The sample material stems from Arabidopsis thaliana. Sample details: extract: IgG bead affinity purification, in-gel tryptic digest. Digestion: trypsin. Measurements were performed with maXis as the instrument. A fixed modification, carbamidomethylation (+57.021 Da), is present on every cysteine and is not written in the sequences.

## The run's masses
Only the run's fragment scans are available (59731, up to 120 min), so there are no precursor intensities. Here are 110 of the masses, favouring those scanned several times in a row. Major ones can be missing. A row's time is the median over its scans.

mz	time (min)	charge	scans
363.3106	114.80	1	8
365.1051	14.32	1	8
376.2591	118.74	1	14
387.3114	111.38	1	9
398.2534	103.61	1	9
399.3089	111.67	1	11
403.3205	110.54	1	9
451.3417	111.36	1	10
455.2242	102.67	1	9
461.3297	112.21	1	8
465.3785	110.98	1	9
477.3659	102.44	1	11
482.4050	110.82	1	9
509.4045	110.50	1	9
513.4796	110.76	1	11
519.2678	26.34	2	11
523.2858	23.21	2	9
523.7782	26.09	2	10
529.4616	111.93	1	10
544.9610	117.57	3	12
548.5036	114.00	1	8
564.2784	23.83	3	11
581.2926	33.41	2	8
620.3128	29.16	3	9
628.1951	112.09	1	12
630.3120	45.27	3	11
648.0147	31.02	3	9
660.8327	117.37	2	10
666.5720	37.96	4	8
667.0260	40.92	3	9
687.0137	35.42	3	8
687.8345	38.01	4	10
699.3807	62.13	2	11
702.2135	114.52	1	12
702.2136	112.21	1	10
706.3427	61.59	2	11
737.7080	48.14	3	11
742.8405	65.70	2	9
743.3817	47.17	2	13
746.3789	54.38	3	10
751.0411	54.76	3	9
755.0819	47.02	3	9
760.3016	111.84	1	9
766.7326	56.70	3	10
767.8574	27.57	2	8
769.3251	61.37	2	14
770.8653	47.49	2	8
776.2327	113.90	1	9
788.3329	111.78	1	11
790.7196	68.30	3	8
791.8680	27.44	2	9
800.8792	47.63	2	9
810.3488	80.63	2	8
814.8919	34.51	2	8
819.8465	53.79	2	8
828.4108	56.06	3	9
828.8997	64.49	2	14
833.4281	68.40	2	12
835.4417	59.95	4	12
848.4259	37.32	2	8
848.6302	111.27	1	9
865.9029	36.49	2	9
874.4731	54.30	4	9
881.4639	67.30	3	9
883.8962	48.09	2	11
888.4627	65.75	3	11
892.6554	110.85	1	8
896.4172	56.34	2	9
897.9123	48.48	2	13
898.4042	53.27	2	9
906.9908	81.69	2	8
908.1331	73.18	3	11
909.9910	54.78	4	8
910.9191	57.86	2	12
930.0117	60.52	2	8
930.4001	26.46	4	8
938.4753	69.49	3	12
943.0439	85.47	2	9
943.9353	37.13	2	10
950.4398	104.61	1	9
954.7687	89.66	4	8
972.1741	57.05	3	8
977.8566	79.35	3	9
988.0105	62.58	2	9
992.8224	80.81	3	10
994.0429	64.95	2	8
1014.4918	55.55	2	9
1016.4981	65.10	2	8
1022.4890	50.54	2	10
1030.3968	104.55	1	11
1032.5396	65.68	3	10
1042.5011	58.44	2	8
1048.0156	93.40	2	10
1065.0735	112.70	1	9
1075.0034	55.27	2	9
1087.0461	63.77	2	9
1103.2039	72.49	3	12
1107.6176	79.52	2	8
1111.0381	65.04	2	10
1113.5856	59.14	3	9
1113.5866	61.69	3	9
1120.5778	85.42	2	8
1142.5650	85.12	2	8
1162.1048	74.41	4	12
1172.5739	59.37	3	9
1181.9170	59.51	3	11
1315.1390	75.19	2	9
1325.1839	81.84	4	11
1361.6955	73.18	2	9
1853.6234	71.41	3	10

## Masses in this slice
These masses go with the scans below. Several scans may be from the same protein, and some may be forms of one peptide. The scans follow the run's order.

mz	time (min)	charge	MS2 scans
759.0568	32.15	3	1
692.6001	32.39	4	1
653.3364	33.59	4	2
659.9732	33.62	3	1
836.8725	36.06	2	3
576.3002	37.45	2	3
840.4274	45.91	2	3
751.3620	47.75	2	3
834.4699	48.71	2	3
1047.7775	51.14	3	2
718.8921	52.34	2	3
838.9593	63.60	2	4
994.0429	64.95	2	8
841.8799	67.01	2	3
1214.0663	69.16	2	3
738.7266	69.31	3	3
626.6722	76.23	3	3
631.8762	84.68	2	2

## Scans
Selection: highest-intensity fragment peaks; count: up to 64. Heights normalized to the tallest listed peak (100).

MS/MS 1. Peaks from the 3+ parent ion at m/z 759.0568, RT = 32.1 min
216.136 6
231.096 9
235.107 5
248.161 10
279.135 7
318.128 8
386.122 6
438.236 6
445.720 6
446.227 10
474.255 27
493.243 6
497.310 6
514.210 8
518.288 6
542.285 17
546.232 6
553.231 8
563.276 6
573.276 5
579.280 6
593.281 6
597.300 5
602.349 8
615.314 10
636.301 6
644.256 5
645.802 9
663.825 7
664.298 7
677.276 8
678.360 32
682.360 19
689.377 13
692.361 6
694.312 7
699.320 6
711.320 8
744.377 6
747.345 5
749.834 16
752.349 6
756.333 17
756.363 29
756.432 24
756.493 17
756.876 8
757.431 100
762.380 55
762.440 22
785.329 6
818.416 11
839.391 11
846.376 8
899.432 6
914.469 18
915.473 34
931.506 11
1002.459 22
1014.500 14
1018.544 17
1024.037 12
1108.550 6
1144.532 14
Proposed sequence: TESKPETLEEISLESKPETK 0.99
Peak labels:
y2	248.161
y4	474.255
y5	602.349
y6	689.377
y7	818.416
y8	931.506
y9	1018.544
y16(2+)	915.473
y18(3+)	682.360
b2	231.096
b3	318.128
b4	446.227
b10	1144.532
b18(2+)	1014.500
y8-NH3	914.469
b7-NH3	756.333
b12-H2O(2+)	663.825
PETLEE internal	699.320

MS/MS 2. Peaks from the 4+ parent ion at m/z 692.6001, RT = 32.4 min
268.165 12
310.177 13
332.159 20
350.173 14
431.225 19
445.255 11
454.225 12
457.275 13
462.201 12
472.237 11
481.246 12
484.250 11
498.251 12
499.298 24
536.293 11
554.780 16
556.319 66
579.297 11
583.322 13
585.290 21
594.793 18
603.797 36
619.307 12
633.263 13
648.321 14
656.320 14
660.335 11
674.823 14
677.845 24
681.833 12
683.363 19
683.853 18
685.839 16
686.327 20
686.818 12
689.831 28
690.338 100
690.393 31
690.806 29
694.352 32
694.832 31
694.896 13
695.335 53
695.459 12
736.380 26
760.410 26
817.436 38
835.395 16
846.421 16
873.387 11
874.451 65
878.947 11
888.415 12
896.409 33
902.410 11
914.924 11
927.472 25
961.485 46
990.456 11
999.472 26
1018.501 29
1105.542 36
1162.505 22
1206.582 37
Proposed sequence: LSDEVQNKPPEQVTMPKPGTDVETK 0.90
Peak labels:
y8	846.421
y10(2+)	536.293
y16(2+)	878.947
y17(2+)	927.472
b10(2+)	554.780
b11(2+)	619.307
b17(2+)	961.485
b12-NH3(2+)	674.823

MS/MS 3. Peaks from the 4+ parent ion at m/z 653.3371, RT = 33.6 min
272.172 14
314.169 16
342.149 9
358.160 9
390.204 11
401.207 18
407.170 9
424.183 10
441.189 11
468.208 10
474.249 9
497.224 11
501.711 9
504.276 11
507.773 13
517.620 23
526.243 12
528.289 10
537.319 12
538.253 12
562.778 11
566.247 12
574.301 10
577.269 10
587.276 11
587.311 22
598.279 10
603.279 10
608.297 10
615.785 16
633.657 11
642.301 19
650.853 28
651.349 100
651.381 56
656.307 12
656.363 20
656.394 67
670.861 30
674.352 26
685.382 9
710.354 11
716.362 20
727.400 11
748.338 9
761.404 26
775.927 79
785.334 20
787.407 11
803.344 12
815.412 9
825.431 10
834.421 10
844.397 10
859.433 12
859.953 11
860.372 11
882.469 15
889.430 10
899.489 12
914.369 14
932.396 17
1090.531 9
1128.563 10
Proposed sequence: unassigned

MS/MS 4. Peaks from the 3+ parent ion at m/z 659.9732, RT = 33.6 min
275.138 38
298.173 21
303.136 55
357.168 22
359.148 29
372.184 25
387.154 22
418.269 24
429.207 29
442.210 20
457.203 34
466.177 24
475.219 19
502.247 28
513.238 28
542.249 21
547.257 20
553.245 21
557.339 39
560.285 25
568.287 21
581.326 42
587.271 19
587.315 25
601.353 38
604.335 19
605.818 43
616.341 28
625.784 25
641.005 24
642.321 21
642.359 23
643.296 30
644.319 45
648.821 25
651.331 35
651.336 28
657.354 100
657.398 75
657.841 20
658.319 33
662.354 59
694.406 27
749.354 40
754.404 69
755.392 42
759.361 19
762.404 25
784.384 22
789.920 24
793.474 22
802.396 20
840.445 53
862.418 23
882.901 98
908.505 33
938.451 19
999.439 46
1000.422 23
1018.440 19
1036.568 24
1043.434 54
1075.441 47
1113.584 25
Proposed sequence: NVADDDDDEVYGLGKPQK 0.60 or another sequence or form 0.40
Peak labels:
y5	557.339
y16(2+)	882.901

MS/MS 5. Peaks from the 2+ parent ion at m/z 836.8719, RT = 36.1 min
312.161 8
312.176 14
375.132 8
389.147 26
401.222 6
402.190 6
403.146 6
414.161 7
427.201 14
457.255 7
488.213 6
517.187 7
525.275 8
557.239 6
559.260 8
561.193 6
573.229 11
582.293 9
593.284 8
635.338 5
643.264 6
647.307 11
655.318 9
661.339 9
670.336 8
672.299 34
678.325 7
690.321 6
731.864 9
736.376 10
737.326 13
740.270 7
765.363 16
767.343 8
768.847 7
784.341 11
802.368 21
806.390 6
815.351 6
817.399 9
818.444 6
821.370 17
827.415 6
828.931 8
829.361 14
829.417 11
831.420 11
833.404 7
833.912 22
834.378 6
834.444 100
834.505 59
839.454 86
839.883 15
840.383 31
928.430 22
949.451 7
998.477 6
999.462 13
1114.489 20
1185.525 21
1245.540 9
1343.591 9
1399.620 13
Proposed sequence: LCDVADAYSSDETVK 0.99
Peak labels:
y6	678.325
y7	765.363
y8	928.430
y9	999.462
y10	1114.489
y11	1185.525
y13	1399.620
b3	389.147
b4	488.213
b5	559.260

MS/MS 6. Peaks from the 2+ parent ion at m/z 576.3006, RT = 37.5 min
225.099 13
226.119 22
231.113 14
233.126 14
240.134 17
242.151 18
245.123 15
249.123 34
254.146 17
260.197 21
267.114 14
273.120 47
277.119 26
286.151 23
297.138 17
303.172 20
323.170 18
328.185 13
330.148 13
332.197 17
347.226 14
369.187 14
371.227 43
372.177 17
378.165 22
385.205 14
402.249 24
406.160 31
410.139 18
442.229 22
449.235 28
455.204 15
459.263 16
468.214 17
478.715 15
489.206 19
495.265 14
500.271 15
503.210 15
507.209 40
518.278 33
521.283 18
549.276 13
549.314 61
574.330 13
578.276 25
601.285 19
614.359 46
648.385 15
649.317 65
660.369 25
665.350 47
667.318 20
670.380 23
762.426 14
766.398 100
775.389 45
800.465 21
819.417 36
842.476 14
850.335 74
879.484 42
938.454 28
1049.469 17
Proposed sequence: SGQITFEELK 0.99
Peak labels:
y2	260.197
y4	518.278
y5	665.350
y6	766.398
y7	879.484
b3	273.120
y3-H2O	371.227
y4-H2O	500.271
y8-H2O(2+)	495.265
a3	245.123
EEL internal	372.177
TFE internal	378.165
FEE internal	406.160
TFEE internal	507.209

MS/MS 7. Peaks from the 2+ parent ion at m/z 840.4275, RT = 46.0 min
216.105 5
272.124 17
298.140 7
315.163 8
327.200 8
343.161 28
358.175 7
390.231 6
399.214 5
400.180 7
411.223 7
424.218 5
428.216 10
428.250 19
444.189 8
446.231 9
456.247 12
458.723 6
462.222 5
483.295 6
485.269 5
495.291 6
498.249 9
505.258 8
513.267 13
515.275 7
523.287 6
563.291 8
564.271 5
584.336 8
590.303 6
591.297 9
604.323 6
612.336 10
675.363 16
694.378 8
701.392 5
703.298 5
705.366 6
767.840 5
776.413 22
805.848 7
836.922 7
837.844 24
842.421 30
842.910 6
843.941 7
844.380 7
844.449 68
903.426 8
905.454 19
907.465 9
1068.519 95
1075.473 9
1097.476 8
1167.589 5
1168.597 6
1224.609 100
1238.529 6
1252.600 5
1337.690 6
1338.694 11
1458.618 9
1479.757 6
Proposed sequence: AEAALGVYETAVDSGVK 0.99
Peak labels:
y4	390.231
y5	505.258
y6	604.323
y7	675.363
y8	776.413
y9	905.454
y10	1068.519
y11	1167.589
y12	1224.609
y13	1337.690
y15	1479.757
b3	272.124
b4	343.161
b5	456.247
b6	513.267
b7	612.336
a4	315.163
a5	428.250
a6	485.269
a7	584.336
y11 13C	1168.597

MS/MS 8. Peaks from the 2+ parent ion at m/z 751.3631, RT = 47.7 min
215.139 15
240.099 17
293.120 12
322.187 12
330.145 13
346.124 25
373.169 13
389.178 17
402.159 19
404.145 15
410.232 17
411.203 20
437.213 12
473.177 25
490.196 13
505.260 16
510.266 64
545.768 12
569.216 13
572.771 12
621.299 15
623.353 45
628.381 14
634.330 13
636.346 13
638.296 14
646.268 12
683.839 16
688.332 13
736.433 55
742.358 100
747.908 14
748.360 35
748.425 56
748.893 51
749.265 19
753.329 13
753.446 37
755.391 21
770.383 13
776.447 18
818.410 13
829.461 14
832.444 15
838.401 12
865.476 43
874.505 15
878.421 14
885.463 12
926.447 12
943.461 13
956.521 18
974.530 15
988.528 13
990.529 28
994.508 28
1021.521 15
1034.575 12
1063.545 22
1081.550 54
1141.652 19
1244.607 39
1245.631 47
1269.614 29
Proposed sequence: QEYSEEIITSFR 0.99
Peak labels:
y2	322.187
y4	510.266
y5	623.353
y6	736.433
y7	865.476
y9	1081.550
y10	1244.607
y9-H2O	1063.545
b2-H2O	240.099
b3-NH3	404.145
b4-H2O	490.196
b6-NH3	749.265
p-H2O(2+)	742.358
SEE internal	346.124

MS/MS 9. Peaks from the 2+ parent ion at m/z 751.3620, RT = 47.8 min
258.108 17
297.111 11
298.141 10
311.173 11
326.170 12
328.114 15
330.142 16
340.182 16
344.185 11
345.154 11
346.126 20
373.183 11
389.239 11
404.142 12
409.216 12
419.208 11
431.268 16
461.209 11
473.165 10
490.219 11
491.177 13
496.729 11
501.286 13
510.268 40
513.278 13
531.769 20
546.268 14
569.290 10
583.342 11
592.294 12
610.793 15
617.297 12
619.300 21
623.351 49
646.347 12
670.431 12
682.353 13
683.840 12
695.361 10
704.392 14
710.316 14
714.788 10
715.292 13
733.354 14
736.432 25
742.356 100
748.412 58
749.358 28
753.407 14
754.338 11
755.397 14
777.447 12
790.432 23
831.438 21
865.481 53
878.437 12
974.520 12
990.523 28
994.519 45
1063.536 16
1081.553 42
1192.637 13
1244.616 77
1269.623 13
Same precursor as scan 8 and at about the same time. Recurring here: that scan's y4, y5, y6, y7, y9 and y10.
Proposed sequence: QEYSEEIITSFR 0.99
Peak labels:
y3	409.216
y4	510.268
y5	623.351
y6	736.432
y7	865.481
y8	994.519
y9	1081.553
y10	1244.616
b2	258.108
y9-H2O	1063.536
b3-NH3	404.142
b4-NH3	491.177
p-H2O(2+)	742.356
SEE-H2O internal	328.114
SEE internal	346.126

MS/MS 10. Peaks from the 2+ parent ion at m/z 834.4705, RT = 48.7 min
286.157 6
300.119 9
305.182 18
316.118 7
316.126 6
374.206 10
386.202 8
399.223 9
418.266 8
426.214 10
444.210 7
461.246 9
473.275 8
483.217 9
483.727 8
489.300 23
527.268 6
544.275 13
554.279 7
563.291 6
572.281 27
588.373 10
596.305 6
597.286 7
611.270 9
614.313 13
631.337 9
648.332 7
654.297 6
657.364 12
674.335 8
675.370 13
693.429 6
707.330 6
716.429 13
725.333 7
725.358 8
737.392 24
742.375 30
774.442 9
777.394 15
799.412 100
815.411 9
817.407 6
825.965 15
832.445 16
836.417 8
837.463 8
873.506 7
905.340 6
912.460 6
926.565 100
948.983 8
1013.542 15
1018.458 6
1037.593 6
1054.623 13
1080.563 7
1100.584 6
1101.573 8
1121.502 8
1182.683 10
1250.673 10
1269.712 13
Proposed sequence: LGLDSQQPIQVAIASK 0.99
Peak labels:
y3	305.182
y4	418.266
y5	489.300
y6	588.373
y7	716.429
y9	926.565
y10	1054.623
y11	1182.683
y12	1269.712
b4	399.223
b6	614.313
b7	742.375
b10	1080.563
b12	1250.673
y10-NH3	1037.593
b6-H2O	596.305
b6-NH3	597.286
LDSQ internal	444.210

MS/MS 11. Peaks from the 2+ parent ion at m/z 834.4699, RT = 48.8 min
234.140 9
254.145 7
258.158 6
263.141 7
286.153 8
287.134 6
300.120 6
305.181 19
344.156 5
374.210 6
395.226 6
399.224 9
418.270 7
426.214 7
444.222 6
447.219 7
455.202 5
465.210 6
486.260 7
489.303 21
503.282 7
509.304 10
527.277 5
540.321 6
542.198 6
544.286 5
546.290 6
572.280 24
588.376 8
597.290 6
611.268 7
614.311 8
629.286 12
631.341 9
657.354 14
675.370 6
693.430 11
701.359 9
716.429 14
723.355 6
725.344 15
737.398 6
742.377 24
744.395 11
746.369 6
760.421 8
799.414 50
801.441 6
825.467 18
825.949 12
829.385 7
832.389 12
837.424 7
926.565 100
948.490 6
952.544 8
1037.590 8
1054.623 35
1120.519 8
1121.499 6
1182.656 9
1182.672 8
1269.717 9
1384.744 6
The same precursor as scan 10 and at about the same time. Shared peaks include that scan's y4, y5, y6, y7, y9, y10, y11 and y12.
Proposed sequence: LGLDSQQPIQVAIASK 0.99
Peak labels:
y3	305.181
y4	418.270
y5	489.303
y6	588.376
y7	716.429
y9	926.565
y10	1054.623
y11	1182.672
y12	1269.717
y13	1384.744
b4	399.224
b5	486.260
b6	614.311
b7	742.377
y10-NH3	1037.590
b6-NH3	597.290
b7-NH3	725.344
p-H2O(2+)	825.467
p-NH3(2+)	825.949
SQQ internal	344.156

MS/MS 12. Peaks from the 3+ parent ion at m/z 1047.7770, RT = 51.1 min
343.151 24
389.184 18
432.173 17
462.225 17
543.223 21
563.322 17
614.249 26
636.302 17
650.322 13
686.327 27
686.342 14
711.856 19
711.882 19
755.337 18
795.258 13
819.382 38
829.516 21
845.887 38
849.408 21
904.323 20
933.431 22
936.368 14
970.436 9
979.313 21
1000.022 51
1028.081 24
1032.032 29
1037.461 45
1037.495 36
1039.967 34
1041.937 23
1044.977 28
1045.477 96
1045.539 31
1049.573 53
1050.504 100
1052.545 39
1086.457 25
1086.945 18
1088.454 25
Proposed sequence: AGDNNAANLEGGSGDSHQSDQGFFDAAFADR 0.60 or another sequence or form 0.40
Peak labels:
y6	650.322
y21(2+)	1086.457
b6	543.223
b7	614.249
b10	970.436
b22(2+)	1041.937

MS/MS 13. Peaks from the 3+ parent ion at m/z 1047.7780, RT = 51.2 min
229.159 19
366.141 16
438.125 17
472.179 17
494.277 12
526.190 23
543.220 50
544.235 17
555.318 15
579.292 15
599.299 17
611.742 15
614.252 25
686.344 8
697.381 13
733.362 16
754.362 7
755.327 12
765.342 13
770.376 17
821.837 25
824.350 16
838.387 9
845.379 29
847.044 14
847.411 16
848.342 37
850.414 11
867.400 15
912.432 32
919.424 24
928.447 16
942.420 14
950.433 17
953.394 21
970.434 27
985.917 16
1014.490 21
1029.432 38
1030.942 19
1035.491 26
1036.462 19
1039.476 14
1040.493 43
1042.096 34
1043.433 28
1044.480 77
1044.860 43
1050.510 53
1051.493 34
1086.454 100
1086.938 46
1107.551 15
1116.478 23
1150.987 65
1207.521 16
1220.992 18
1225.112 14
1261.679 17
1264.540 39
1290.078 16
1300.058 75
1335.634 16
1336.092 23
Proposed sequence: AGDNNAANLEGGSGDSHQSDQGFFDAAFADR 0.90
Peak labels:
y5	579.292
y7	765.342
y8	912.432
y18(2+)	985.917
y19(2+)	1029.432
y21(2+)	1086.454
y22(2+)	1150.987
y23(2+)	1207.521
y24(2+)	1264.540
y25(2+)	1300.058
b5	472.179
b6	543.220
b7	614.252
b10	970.434
b18(2+)	848.342
b6-NH3	526.190
b9-NH3	824.350
b10-NH3	953.394
p-NH3(3+)	1042.096

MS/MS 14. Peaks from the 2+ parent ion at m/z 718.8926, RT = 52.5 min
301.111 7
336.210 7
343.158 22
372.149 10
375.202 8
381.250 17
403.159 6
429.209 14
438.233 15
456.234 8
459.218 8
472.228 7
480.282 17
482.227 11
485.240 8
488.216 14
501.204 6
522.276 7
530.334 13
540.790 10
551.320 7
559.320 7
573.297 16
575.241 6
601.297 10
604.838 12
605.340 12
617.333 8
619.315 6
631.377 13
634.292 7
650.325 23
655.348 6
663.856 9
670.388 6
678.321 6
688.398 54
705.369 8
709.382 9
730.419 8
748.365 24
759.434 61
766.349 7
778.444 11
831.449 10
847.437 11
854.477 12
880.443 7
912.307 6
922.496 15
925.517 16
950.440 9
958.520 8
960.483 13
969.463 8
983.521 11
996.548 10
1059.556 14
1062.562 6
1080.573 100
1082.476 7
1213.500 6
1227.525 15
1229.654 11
Proposed sequence: DLKPENFLFVSK 0.90
Peak labels:
y4	480.282
y7	854.477
y8	983.521
y9	1080.573
y9(2+)	540.790
y10(2+)	604.838
y9-H2O	1062.562
y10(2+) 13C	605.340

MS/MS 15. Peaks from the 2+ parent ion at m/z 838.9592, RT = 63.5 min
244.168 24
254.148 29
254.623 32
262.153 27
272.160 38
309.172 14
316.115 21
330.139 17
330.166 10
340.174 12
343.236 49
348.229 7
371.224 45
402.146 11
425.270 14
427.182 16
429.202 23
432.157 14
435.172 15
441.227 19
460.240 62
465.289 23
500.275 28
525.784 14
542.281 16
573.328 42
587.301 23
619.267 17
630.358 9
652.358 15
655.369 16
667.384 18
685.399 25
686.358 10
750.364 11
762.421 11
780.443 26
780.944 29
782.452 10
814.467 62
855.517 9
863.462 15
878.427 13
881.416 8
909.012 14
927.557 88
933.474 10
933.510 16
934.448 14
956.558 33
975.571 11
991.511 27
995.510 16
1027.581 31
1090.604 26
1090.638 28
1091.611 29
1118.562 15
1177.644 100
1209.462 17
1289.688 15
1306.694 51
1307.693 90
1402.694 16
Proposed sequence: LSAVESYLQLISEPK 0.99
Peak labels:
y2	244.168
y4	460.240
y5	573.328
y7	814.467
y8	927.557
y9	1090.604
y10	1177.644
y11	1306.694
b3	272.160
b4	371.224
b5	500.275
b6	587.301
b7	750.364
b8	863.462
b9	991.511
b3-H2O	254.148
a4	343.236
ISE internal	330.166
y9 13C	1091.611

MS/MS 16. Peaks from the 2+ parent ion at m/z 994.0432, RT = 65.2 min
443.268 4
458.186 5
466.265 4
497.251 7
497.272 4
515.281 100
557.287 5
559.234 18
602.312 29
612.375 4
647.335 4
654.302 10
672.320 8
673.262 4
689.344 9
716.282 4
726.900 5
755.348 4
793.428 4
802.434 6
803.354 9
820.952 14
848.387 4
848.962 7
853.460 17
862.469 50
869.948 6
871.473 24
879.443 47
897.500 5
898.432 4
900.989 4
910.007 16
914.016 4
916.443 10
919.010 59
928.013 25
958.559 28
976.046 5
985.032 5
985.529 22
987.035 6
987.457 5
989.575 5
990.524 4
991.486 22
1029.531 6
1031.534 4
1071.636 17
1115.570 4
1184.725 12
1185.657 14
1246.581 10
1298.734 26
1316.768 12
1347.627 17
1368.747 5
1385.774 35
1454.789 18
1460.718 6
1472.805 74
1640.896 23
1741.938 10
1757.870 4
Proposed sequence: LLPSLITYNTLIDGYCK as its M+3 isotope 0.40 or another sequence or form 0.60
Peak labels:
y6	755.348
y10	1246.581
y11	1347.627
y12	1460.718
y15	1757.870
y15(2+)	879.443

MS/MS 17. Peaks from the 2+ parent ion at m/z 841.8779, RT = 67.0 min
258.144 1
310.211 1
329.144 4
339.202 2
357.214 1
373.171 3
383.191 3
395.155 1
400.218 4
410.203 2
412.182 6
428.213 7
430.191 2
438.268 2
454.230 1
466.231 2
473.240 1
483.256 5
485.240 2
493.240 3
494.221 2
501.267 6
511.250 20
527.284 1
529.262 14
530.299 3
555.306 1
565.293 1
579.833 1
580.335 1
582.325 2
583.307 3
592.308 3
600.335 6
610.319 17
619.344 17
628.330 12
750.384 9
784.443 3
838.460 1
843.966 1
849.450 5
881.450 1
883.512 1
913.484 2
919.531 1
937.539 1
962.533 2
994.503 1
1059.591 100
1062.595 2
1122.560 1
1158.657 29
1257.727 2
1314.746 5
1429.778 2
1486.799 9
Proposed sequence: MNDAEQLFDEMLAR 0.60 or another sequence or form 0.40
Peak labels:
y8	994.503
y9	1122.560

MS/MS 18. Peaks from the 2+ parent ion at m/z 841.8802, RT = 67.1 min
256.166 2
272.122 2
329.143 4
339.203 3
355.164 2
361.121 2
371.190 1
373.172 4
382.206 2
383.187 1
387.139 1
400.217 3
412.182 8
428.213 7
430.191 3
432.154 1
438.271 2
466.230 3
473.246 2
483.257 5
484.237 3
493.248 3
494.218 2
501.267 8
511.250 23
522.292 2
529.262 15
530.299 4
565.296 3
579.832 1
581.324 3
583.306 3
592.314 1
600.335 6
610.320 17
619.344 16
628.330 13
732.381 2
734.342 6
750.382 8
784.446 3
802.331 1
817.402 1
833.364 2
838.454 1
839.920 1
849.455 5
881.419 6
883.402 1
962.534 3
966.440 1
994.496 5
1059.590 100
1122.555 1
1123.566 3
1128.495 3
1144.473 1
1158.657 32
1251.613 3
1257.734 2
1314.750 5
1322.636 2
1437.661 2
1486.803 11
Proposed sequence: MNDAEQLFDEMLAR 0.90
Peak labels:
y6	734.342
y7	881.419
y8	994.496
y9	1122.555
y10	1251.613
y11	1322.636
y12	1437.661
b3	361.121
b4	432.154
b7	802.331
y4-NH3	473.246
p-NH3(2+)	833.364

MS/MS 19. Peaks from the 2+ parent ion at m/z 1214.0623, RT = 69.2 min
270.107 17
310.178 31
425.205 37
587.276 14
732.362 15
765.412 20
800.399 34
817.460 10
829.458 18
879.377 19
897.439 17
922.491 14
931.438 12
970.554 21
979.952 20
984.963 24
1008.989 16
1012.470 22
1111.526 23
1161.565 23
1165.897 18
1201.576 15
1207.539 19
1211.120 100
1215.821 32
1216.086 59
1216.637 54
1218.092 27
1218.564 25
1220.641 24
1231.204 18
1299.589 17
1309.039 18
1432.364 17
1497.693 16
Proposed sequence: ESEILDLMQAADVDNSGTIDYK 0.90
Peak labels:
y2	310.178
y3	425.205
y8	897.439
y9	1012.470
y10	1111.526
y18(2+)	984.963
b7	800.399
b8	931.438
b11	1201.576
b12-NH3	1299.589

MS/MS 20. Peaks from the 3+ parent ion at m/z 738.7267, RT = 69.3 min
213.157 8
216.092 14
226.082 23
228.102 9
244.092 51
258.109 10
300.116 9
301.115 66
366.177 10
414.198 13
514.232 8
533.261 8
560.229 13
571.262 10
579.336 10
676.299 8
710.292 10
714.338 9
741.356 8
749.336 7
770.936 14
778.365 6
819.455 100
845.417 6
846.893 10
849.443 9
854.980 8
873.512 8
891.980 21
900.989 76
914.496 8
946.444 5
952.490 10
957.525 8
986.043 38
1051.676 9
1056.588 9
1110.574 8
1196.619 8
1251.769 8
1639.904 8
Proposed sequence: NEGIYPSSDSLTLLLDHLVK 0.90
Peak labels:
y11	1251.769
y14(2+)	770.936
y15(2+)	819.455
y16(2+)	900.989
y17(2+)	957.525
y18(2+)	986.043
b2	244.092
b3	301.115
b4	414.198
y16-H2O(2+)	891.980
b2-H2O	226.082
b5-NH3	560.229
LV internal	213.157
LDH internal	366.177

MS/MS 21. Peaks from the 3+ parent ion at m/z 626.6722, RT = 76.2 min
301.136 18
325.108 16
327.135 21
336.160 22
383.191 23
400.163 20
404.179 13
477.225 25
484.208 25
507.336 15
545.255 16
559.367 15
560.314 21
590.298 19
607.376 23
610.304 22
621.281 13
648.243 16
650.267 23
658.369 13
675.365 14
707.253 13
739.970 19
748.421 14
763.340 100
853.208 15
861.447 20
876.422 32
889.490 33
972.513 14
Proposed sequence: HDFSYLLLSVLLNESK 0.90
Peak labels:
y4	477.225
y8	889.490
b3	400.163
b5	650.267
b6	763.340
b7	876.422

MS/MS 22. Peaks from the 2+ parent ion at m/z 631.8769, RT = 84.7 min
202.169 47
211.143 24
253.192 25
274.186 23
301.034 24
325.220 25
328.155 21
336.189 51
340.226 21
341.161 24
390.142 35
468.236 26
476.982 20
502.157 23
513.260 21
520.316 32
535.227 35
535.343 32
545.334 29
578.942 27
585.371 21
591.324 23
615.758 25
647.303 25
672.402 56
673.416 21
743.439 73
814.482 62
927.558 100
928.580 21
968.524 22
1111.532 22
Proposed sequence: unidentified

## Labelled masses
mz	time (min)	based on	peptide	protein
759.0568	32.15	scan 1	TESKPETLEEISLESKPETK	CPK1
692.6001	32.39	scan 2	LSDEVQNKPPEQVTMPKPGTDVETK	CPK1
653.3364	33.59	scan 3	unlabelled	-
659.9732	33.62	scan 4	NVADDDDDEVYGLGKPQK (uncertain)	PPI1, if the peptide is right
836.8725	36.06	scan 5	LCDVADAYSSDETVK	At1g31730
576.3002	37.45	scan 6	SGQITFEELK	CPK1 (or a close relative)
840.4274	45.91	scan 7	AEAALGVYETAVDSGVK	At5g12100
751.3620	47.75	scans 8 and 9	QEYSEEIITSFR	RAF10
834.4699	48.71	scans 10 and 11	LGLDSQQPIQVAIASK	RAF10
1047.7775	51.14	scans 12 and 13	AGDNNAANLEGGSGDSHQSDQGFFDAAFADR	RAF10
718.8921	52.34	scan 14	DLKPENFLFVSK	CPK1
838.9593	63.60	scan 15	LSAVESYLQLISEPK	At1g31730
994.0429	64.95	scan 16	LLPSLITYNTLIDGYCK as its M+3 isotope (only a guess)	At5g12100, if the peptide is right
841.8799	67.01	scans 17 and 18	MNDAEQLFDEMLAR	At5g12100
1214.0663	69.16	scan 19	ESEILDLMQAADVDNSGTIDYK	CPK1 (or a close relative)
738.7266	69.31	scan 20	NEGIYPSSDSLTLLLDHLVK	At5g12100
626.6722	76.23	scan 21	HDFSYLLLSVLLNESK	At5g12100
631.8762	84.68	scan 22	unlabelled	-

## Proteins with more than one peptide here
- Scans 1, 2, 6, 14 and 19: 5 peptides of Calcium-dependent protein kinase 1 (CPK1, Q06850). These scans cover residues 51-75, 81-100, 274-285, 468-477 and 489-510 of its 610 residues. 2 of the peptides could also come from a close relative.
- Scans 5 and 15: 2 peptides of AP-4 complex subunit epsilon (At1g31730, Q8L7A9). These scans cover residues 480-494 and 526-540 of its 938 residues.
- Scans 7, 18, 20 and 21: 4 peptides of Pentatricopeptide repeat-containing protein At5g12100, mitochondrial (At5g12100, Q9FMQ1). These scans cover residues 108-123, 137-156, 230-243 and 335-351 of its 816 residues. Scans 16 and 17 may belong here too.
- Scans 8, 9, 10, 11 and 13: 3 peptides of non-specific serine/threonine protein kinase (RAF10, F4K645). These scans cover residues 257-272, 287-317 and 520-531 of its 831 residues. Scan 12 may belong here too.